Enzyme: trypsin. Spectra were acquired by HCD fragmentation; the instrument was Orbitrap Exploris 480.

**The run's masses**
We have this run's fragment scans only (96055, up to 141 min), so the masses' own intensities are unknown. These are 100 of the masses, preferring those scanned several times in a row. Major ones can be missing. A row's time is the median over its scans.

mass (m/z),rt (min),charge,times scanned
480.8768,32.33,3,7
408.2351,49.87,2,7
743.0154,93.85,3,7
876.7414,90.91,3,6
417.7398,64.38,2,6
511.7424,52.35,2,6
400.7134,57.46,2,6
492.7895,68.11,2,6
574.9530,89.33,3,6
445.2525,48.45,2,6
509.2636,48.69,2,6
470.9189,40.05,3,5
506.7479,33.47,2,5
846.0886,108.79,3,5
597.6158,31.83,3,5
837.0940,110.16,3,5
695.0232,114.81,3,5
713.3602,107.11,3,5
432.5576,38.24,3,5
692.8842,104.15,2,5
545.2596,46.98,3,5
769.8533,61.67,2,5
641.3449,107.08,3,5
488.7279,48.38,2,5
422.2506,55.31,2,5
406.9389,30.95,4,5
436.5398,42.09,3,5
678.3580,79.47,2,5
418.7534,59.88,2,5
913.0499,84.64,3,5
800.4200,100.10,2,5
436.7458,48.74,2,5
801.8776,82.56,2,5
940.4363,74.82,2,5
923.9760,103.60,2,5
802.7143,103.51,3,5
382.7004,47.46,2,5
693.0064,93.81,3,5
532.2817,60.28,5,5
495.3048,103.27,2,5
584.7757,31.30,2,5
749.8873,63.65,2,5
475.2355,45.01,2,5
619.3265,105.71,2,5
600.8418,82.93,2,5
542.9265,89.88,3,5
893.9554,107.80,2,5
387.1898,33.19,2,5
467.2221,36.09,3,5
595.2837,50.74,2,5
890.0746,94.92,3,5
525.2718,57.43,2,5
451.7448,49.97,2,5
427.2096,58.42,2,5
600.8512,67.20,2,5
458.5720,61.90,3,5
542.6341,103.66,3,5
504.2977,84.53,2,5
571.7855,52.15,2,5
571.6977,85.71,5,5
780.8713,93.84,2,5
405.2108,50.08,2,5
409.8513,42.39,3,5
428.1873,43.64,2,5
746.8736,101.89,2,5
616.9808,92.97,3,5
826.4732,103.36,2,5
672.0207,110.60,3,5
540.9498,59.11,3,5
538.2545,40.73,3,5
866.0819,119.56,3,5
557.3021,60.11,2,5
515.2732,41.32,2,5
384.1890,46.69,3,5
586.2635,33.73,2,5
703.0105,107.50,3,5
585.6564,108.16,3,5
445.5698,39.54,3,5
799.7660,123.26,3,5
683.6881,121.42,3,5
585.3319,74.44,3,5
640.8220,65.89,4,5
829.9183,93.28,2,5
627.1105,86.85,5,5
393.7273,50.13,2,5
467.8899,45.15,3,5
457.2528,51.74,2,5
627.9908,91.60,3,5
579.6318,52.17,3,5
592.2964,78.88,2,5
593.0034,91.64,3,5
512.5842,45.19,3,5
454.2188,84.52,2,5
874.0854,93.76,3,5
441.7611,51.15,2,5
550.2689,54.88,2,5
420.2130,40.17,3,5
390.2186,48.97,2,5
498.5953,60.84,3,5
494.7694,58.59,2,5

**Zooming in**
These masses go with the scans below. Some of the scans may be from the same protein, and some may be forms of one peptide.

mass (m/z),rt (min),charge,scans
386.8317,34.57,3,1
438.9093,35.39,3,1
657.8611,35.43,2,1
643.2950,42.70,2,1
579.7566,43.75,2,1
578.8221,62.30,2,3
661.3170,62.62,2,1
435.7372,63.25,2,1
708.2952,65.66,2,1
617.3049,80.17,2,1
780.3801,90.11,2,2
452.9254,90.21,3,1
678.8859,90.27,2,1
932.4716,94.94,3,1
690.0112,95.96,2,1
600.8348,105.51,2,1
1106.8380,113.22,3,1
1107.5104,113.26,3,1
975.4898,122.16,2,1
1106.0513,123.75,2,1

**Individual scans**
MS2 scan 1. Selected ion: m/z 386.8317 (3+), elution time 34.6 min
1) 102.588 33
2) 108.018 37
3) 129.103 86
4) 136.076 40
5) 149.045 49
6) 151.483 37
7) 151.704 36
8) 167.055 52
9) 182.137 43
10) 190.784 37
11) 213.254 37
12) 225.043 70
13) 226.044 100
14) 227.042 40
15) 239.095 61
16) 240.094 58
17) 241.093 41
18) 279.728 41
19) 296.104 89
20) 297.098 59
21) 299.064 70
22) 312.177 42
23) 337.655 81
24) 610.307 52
Candidate: unassigned

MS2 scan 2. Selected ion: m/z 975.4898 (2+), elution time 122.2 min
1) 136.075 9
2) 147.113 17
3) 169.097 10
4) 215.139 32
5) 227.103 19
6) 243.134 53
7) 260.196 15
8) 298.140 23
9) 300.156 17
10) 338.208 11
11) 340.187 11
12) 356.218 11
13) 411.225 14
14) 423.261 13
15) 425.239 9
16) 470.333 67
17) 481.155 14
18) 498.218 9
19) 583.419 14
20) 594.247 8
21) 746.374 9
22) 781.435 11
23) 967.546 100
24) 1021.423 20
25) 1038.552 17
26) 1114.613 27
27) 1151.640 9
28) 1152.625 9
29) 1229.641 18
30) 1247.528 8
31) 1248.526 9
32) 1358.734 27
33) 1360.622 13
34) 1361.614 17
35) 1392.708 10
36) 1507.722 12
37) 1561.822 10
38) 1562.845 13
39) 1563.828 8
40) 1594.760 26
Candidate: unassigned

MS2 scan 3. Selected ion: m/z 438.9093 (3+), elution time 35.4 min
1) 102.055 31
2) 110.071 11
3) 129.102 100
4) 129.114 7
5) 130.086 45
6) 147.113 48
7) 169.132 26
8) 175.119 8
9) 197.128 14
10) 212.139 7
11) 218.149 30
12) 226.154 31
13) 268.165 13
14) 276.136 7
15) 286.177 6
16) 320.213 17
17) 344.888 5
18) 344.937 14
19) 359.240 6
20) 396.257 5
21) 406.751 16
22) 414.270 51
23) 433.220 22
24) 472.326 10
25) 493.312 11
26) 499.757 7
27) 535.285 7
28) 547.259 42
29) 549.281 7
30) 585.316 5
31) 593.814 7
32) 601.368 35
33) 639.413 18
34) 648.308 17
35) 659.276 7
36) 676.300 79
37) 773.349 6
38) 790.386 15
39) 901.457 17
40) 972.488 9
Candidate: RFENEPKPVAK
Confidence: 99%
Protein: UPF0229 protein RL3273 (RL3273, Q1ME65, Rhizobium johnstonii)
Peak annotations: y1+ 147.113, y2+ 218.149, y4+ 414.270, y6+ 639.413, y6++ 320.213, b3+ 433.220, b4+ 547.259, b5+ 676.300, b6+ 773.349, b7+ 901.457, b8++ 499.757, b9++ 549.281, y1-H2O+ 129.102, y1-NH3+ 130.086, y4-H2O+ 396.257, b5-NH3+ 659.276, a1+ 129.114, a5+ 648.308, PV-CO internal 169.132, PV internal 197.128, PK internal 226.154, PVA internal 268.165, PKPVA internal 493.312, immonium E 102.055

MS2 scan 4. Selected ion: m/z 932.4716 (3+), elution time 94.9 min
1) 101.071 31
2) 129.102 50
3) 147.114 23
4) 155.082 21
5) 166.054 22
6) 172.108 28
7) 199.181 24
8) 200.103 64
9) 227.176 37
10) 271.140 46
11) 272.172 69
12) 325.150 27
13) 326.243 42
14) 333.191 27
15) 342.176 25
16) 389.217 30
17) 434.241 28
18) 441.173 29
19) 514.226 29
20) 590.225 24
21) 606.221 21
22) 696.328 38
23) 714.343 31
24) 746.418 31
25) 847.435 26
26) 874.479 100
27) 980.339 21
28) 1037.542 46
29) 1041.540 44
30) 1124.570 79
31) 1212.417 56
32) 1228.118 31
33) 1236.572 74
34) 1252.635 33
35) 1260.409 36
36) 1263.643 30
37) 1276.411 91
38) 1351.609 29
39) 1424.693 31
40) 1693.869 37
Candidate: QAAASGLDPYKPSSGIQSYGAGAALTWK
Confidence: 90%
Protein: MipA family outer membrane scaffold protein (RL0955, Q1MKQ2, Rhizobium johnstonii)
Peak annotations: y1+ 147.114, y2+ 333.191, y3+ 434.241, y7+ 746.418, y9+ 874.479, y10+ 1037.542, y11+ 1124.570, y12+ 1252.635, y17+ 1693.869, y17++ 847.435, y20++ 1041.540, b2+ 200.103, b3+ 271.140, b4+ 342.176, b8+ 714.343, y1-H2O+ 129.102, b4-NH3+ 325.150, b8-H2O+ 696.328, a1+ 101.071, a2+ 172.108, PYK internal 389.217

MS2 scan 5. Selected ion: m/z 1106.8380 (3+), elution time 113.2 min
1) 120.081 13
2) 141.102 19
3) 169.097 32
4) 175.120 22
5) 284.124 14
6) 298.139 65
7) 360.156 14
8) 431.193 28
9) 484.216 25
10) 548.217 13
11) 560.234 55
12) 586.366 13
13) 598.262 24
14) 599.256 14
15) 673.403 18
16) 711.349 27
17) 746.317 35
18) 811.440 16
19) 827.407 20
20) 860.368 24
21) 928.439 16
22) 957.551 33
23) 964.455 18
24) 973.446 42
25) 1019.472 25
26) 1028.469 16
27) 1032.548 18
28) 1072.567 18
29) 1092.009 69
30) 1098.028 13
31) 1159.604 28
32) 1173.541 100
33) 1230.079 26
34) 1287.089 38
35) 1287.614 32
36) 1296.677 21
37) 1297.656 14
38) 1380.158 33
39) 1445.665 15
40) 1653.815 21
Candidate: FDPAEWNIYGAQASDGDNAHSDGNLTGQLVR
Confidence: 50%
Runners-up: FDPAEWNIYGAQASDGDNAHSDGNLSGQLLR [40%]
Peak annotations, assuming the first: y1+ 175.120, y6+ 673.403, y9+ 957.551, y10+ 1072.567, y11+ 1159.604, y12+ 1296.677, y16+ 1653.815, y16++ 827.407, y18++ 928.439, y22++ 1092.009, y23++ 1173.541, y24++ 1230.079, y25++ 1287.089, y26++ 1380.158, b3+ 360.156, b4+ 431.193, b5+ 560.234, b6+ 746.317, b7+ 860.368, b8+ 973.446, y20-NH3++ 1019.472, b13-H2O+ 1445.665, PA-CO internal 141.102, PA internal 169.097, DPA internal 284.124, PAE internal 298.139, PAEWN internal 598.262, PAEWNI internal 711.349, immonium F 120.081

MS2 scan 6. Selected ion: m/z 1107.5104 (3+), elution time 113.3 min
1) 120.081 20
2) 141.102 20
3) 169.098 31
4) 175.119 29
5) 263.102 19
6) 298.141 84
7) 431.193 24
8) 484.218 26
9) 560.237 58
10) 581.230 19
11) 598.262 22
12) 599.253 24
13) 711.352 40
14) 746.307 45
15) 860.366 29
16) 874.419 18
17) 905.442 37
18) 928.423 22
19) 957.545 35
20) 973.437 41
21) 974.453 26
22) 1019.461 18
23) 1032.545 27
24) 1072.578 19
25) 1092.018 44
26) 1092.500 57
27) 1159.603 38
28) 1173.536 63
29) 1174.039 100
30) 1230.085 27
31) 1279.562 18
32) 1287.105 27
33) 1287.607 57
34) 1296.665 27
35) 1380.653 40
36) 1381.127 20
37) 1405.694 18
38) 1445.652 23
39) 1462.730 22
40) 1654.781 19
Candidate: FDPAEWNIYGAQASDGDNAHSDGNLSGQLLR isolated at M+2
Confidence: 45%
Runners-up: FDPAEWNIYGAQASDGDNAHSDGNLTGQLVR isolated at M+2 [45%]
Protein: UPF0229 protein RL3273 (RL3273, Q1ME65, Rhizobium johnstonii), if the peptide is right
Peak annotations, assuming the first: y1+ 175.119, y9+ 957.545, y10+ 1072.578, y11+ 1159.603, y12+ 1296.665, y18++ 928.423, y22++ 1092.018, y23++ 1173.536, y24++ 1230.085, y25++ 1287.105, b2+ 263.102, b4+ 431.193, b5+ 560.237, b6+ 746.307, b7+ 860.366, b8+ 973.437, y20-NH3++ 1019.461, b13-H2O+ 1445.652, PA-CO internal 141.102, PA internal 169.098, PAE internal 298.141, PAEW internal 484.218, PAEWN internal 598.262, immonium F 120.081, y23++ M+1 1174.039, y25++ M+1 1287.607

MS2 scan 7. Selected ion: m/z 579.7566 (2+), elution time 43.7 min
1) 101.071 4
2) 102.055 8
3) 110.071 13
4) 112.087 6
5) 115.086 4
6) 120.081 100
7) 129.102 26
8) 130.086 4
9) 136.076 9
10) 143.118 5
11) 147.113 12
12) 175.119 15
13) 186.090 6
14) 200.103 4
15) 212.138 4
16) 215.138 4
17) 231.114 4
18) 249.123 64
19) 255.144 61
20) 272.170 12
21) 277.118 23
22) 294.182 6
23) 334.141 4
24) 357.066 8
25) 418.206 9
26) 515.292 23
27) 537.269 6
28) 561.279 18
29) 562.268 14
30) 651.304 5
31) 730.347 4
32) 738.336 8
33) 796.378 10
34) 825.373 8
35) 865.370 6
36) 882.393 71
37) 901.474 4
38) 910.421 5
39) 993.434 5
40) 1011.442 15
Candidate: FEGSSNNEFK
Confidence: 99%
Protein: MipA family outer membrane scaffold protein (RL0955, Q1MKQ2, Rhizobium johnstonii)
Peak annotations: y1+ 147.113, y2+ 294.182, y4+ 537.269, y5+ 651.304, y6+ 738.336, y7+ 825.373, y8+ 882.393, y9+ 1011.442, b2+ 277.118, b3+ 334.141, y1-H2O+ 129.102, y1-NH3+ 130.086, y8-NH3+ 865.370, y9-H2O+ 993.434, a2+ 249.123, immonium E 102.055, immonium F 120.081

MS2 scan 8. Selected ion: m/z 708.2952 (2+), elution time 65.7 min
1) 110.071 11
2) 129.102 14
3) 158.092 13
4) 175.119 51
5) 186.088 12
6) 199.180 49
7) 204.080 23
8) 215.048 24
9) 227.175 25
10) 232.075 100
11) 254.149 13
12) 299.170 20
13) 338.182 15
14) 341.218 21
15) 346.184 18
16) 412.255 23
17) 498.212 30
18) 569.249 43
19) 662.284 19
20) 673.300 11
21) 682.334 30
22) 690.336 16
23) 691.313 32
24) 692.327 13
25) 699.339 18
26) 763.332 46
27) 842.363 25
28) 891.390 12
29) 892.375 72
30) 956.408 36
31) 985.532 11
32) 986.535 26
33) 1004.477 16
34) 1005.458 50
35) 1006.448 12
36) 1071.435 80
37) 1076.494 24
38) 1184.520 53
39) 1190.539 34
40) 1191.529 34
Candidate: AC(cam)IDNC(cam)LAC(cam)YR
Confidence: 99%
Protein: Ferredoxin (pRL110328, Q1M659, Rhizobium johnstonii)
Peak annotations: y1+ 175.119, y2+ 338.182, y3+ 498.212, y4+ 569.249, y5+ 682.334, y6+ 842.363, y7+ 956.408, y8+ 1071.435, y9+ 1184.520, b2+ 232.075, y1-NH3+ 158.092, a2+ 204.080

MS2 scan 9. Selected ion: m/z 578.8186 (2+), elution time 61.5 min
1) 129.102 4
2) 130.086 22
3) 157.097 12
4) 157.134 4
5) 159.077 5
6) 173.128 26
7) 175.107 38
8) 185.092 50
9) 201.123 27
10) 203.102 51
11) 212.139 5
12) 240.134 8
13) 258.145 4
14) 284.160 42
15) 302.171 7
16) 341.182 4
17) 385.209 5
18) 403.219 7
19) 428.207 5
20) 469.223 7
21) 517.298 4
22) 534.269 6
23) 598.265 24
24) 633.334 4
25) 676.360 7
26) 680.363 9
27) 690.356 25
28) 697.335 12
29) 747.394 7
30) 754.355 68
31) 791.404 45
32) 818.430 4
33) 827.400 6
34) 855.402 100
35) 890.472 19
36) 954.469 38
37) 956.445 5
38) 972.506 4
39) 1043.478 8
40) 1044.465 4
Candidate: LAGPAADSSLVR
Confidence: 90%
Protein: MipA family outer membrane scaffold protein (RL0955, Q1MKQ2, Rhizobium johnstonii)
Peak annotations: y6+ 676.360, y7+ 747.394, y8+ 818.430, y10+ 972.506, a2+ 157.134

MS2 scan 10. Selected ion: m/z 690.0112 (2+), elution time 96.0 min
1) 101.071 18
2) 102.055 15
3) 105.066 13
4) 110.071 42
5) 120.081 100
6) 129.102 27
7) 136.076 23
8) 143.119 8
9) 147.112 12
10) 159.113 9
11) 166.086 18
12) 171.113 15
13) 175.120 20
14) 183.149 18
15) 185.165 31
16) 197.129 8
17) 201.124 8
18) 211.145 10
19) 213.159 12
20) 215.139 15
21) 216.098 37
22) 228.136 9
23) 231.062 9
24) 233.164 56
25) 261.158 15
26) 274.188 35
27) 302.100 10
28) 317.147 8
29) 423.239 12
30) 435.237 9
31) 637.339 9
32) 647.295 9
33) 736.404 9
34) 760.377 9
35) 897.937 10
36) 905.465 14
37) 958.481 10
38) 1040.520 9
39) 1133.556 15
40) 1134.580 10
Candidate: unknown

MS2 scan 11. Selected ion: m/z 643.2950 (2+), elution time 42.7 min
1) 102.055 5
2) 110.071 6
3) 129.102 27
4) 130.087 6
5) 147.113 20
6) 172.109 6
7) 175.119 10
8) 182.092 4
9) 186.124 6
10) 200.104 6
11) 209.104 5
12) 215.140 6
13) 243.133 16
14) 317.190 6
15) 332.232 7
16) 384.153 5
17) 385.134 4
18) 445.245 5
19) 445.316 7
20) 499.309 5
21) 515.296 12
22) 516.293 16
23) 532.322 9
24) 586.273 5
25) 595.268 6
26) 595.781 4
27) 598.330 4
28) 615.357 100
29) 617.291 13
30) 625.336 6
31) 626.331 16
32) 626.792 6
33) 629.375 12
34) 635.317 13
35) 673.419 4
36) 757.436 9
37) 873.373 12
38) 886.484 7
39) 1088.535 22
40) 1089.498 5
Candidate: unassigned

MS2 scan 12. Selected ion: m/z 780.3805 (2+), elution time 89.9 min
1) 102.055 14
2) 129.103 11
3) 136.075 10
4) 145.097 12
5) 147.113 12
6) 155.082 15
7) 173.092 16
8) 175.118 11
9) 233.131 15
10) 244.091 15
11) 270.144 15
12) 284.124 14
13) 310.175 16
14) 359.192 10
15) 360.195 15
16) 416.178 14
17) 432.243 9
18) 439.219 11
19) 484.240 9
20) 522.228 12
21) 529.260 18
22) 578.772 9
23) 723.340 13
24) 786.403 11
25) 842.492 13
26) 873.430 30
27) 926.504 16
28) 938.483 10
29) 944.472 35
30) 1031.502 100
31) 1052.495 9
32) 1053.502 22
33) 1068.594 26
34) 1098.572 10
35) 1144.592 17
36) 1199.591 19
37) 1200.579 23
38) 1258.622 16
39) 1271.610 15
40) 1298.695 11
Candidate: ATENLSASSFLEYK
Confidence: 99%
Protein: MipA family outer membrane scaffold protein (RL0955, Q1MKQ2, Rhizobium johnstonii)
Peak annotations: y1+ 147.113, y2+ 310.175, y3+ 439.219, y6+ 786.403, y7+ 873.430, y8+ 944.472, y9+ 1031.502, y10+ 1144.592, y11+ 1258.622, b2+ 173.092, b4+ 416.178, b5+ 529.260, y1-H2O+ 129.103, b2-H2O+ 155.082, b3-H2O+ 284.124, a2+ 145.097, EN internal 244.091, LSAS internal 359.192, immonium E 102.055, immonium Y 136.075

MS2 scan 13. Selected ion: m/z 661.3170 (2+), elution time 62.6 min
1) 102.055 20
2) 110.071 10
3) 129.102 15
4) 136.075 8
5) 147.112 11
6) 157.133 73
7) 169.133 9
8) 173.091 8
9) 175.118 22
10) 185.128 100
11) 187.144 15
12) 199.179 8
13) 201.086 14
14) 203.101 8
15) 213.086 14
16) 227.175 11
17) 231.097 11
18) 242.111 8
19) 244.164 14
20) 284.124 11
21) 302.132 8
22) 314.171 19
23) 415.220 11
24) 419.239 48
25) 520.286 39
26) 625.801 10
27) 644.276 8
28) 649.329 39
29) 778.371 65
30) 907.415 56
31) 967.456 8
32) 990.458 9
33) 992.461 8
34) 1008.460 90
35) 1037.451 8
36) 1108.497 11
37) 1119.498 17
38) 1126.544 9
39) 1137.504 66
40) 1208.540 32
Candidate: LAETEEETPFR
Confidence: 99%
Protein: UPF0229 protein RL3273 (RL3273, Q1ME65, Rhizobium johnstonii)
Peak annotations: y1+ 175.118, y3+ 419.239, y4+ 520.286, y5+ 649.329, y6+ 778.371, y7+ 907.415, y8+ 1008.460, y9+ 1137.504, y10+ 1208.540, b2+ 185.128, b3+ 314.171, b4+ 415.220, y8-H2O+ 990.458, y9-H2O+ 1119.498, a2+ 157.133, AE-CO internal 173.091, AE internal 201.086, ET-CO internal 203.101, ET-H2O internal 213.086, ET internal 231.097, AET-H2O internal 284.124, AET internal 302.132, immonium E 102.055

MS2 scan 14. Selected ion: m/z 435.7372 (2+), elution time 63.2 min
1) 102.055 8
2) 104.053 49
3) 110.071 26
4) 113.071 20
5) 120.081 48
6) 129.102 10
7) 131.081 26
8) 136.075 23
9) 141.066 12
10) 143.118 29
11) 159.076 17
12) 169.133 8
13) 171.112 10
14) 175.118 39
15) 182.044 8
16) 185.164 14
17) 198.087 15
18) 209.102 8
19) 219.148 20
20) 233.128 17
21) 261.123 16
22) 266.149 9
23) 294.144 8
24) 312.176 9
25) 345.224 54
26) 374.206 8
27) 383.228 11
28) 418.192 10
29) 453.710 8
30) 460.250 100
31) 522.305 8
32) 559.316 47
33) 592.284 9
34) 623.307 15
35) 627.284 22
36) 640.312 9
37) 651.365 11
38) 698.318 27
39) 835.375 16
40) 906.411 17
Candidate: (pyro)-QVTVDGIR
Confidence: 75%
Runners-up: something unlisted [25%]
Protein: SGNH/GDSL hydrolase family protein (KQP68_03510, A0ABD7U509, Bacteroides thetaiotaomicron), if the peptide is right
Peak annotations: y1+ 175.118, y3+ 345.224, y4+ 460.250, y5+ 559.316, b3-H2O+ 294.144

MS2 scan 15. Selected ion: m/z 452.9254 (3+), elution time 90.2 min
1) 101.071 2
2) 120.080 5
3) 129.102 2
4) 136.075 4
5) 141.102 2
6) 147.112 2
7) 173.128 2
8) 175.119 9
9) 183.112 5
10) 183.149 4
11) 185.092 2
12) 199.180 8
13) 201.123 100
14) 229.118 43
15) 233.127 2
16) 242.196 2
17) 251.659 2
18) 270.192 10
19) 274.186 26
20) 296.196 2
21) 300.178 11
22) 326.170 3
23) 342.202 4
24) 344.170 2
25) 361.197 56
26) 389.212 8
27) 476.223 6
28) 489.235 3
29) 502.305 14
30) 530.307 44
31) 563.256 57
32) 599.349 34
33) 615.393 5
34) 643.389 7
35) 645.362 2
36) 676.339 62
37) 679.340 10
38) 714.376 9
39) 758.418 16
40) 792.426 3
Candidate: RIPYIDPLDVR
Confidence: 99%
Protein: UPF0229 protein RL3273 (RL3273, Q1ME65, Rhizobium johnstonii)
Peak annotations: y1+ 175.119, y2+ 274.186, y3+ 389.212, y5+ 599.349, y5++ 300.178, y6+ 714.376, b2+ 270.192, b4+ 530.307, b5+ 643.389, b6+ 758.418, a2+ 242.196, a5+ 615.393, IDP internal 326.170, PYID internal 489.235, immonium Y 136.075

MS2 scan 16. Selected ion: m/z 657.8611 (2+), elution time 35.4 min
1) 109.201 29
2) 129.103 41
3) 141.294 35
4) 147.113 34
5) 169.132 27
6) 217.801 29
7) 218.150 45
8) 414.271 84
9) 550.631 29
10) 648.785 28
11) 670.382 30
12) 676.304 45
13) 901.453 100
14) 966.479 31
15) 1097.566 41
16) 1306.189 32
The same neutral mass as scan 3, at another charge and at about the same time. Shared peaks include scan 3's b5+, b7+, y1+, y2+ and y4+.
Candidate: RFENEPKPVAK
Confidence: 90%
Protein: UPF0229 protein RL3273 (RL3273, Q1ME65, Rhizobium johnstonii)
Peak annotations: y1+ 147.113, y2+ 218.150, y4+ 414.271, b5+ 676.304, b7+ 901.453, b9+ 1097.566, y1-H2O+ 129.103

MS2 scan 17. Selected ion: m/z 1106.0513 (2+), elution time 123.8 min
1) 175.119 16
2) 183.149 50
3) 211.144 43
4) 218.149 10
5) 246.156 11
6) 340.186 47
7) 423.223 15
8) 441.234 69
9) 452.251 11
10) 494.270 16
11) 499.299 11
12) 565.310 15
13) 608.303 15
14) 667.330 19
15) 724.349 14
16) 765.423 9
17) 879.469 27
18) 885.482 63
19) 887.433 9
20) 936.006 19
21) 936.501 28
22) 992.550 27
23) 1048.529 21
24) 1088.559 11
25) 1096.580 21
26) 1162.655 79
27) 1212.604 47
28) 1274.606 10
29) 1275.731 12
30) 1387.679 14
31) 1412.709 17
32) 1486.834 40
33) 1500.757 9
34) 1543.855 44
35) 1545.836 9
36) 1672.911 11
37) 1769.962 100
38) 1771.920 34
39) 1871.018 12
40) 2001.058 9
Candidate: DVLDGGEISLPIDGMAEPNLR
Confidence: 90%
Protein: UPF0229 protein RL3273 (RL3273, Q1ME65, Rhizobium johnstonii)
Peak annotations: y1+ 175.119, y4+ 499.299, y8+ 887.433, y11+ 1212.604, y13+ 1412.709, y20++ 1048.529

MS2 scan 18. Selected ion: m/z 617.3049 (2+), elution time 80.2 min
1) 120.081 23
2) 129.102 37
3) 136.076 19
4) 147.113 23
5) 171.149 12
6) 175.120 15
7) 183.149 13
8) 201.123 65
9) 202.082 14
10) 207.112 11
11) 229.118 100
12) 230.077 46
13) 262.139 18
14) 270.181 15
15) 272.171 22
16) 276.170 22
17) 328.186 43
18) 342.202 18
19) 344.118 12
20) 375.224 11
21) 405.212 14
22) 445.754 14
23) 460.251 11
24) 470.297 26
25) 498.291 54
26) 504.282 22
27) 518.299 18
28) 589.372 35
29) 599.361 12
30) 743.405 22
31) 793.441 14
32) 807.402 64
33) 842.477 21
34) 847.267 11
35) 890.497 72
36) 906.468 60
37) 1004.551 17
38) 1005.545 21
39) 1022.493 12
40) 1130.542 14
Candidate: NDNPSFALIDK
Confidence: 90%
Protein: MipA family outer membrane scaffold protein (RL0955, Q1MKQ2, Rhizobium johnstonii)
Peak annotations: y1+ 147.113, y2+ 262.139, y3+ 375.224, y7+ 793.441, y8+ 890.497, y8++ 445.754, y9+ 1004.551, b2+ 230.077, b3+ 344.118, y1-H2O+ 129.102, y4-H2O+ 470.297, a2+ 202.082, LID internal 342.202, immonium F 120.081
Likely interfering peptide: DLVVSM(ox)LNQAK (2+), giving b2+ 229.118, b3+ 328.186, y4+ 460.251, y7+ 807.402, y8+ 906.468, y9+ 1005.545

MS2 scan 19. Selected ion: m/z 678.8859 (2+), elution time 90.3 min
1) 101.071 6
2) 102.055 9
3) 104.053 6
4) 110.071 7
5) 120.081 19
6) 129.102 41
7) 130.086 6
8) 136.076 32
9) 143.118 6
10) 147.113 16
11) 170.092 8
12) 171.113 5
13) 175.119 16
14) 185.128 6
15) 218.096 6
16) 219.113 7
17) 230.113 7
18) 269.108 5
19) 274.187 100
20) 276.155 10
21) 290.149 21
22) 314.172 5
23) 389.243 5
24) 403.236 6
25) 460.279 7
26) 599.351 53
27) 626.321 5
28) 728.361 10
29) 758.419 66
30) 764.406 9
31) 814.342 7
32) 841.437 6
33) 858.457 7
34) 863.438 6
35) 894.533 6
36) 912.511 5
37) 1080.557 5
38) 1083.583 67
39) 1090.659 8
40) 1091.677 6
The same neutral mass as scan 15, in a different charge state and at about the same time. The peaks in common include scan 15's b6+, y1+, y2+ and y5+.
Candidate: RIPYIDPLDVR
Confidence: 90%
Protein: UPF0229 protein RL3273 (RL3273, Q1ME65, Rhizobium johnstonii)
Peak annotations: y1+ 175.119, y2+ 274.187, y5+ 599.351, b6+ 758.419, b9+ 1083.583, immonium Y 136.076

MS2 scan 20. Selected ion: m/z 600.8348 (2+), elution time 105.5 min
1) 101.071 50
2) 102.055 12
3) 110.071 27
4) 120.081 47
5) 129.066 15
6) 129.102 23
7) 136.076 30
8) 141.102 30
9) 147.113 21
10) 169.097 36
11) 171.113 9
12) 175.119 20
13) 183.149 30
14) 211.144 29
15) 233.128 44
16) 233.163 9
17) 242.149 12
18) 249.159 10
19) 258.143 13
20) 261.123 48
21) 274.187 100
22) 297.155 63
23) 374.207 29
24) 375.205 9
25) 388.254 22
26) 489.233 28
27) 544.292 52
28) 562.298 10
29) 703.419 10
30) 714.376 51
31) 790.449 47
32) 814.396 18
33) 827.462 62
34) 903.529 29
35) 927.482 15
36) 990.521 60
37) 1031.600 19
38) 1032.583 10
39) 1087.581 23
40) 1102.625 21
Relative to scan 15, this peptide measures about 156.10 Da lighter. The peaks in common include that scan's y1+, y2+ and y6+. Moved by the same mass: scan 15's b4+ to 374.207 (b3+ here).
Candidate: IPYIDPLDVR
Confidence: 99%
Protein: UPF0229 protein RL3273 (RL3273, Q1ME65, Rhizobium johnstonii)
Peak annotations: y1+ 175.119, y2+ 274.187, y6+ 714.376, y7+ 827.462, y8+ 990.521, y9+ 1087.581, y9++ 544.292, b2+ 211.144, b3+ 374.207, b8+ 927.482, a2+ 183.149, PY-CO internal 233.128, PY internal 261.123, PYID internal 489.233, immonium Y 136.076

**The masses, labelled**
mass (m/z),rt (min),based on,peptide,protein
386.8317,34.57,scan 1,unlabelled,-
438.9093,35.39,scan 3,RFENEPKPVAK,UPF0229 protein RL3273 (Q1ME65)
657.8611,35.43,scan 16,RFENEPKPVAK,UPF0229 protein RL3273 (Q1ME65)
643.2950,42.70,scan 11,unlabelled,-
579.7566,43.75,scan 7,FEGSSNNEFK,MipA family outer membrane scaffold protein (Q1MKQ2)
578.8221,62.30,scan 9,LAGPAADSSLVR,MipA family outer membrane scaffold protein (Q1MKQ2)
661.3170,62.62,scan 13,LAETEEETPFR,UPF0229 protein RL3273 (Q1ME65)
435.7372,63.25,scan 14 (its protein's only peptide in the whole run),(pyro)-QVTVDGIR (uncertain),"SGNH/GDSL hydrolase family protein (A0ABD7U509), if the peptide is right (rests on one peptide)"
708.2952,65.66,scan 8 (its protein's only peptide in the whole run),AC(cam)IDNC(cam)LAC(cam)YR,Ferredoxin (Q1M659) (rests on one peptide)
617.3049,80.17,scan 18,NDNPSFALIDK,MipA family outer membrane scaffold protein (Q1MKQ2)
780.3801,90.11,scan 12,ATENLSASSFLEYK,MipA family outer membrane scaffold protein (Q1MKQ2)
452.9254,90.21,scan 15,RIPYIDPLDVR,UPF0229 protein RL3273 (Q1ME65)
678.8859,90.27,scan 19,RIPYIDPLDVR,UPF0229 protein RL3273 (Q1ME65)
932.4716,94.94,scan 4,QAAASGLDPYKPSSGIQSYGAGAALTWK,MipA family outer membrane scaffold protein (Q1MKQ2)
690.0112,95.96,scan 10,unlabelled,-
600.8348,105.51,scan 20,IPYIDPLDVR,UPF0229 protein RL3273 (Q1ME65)
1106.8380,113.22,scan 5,FDPAEWNIYGAQASDGDNAHSDGNLTGQLVR (uncertain),-
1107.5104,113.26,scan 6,FDPAEWNIYGAQASDGDNAHSDGNLSGQLLR isolated at M+2 (only a guess),"UPF0229 protein RL3273 (Q1ME65), if the peptide is right"
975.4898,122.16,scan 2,unlabelled,-
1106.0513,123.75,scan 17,DVLDGGEISLPIDGMAEPNLR,UPF0229 protein RL3273 (Q1ME65)

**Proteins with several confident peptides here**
- Scans 3, 13, 15, 16, 17, 19 and 20: 5 peptides of UPF0229 protein RL3273 (RL3273, Q1ME65, Rhizobium johnstonii). These scans cover residues 44-64, 137-147, 215-225 and 228-238 of its 424 residues. Scan 6 may belong here too.
- Scans 4, 7, 9, 12 and 18: 5 peptides of MipA family outer membrane scaffold protein (RL0955, Q1MKQ2, Rhizobium johnstonii). These scans cover residues 49-58, 78-88, 193-234 and 236-247 of its 270 residues.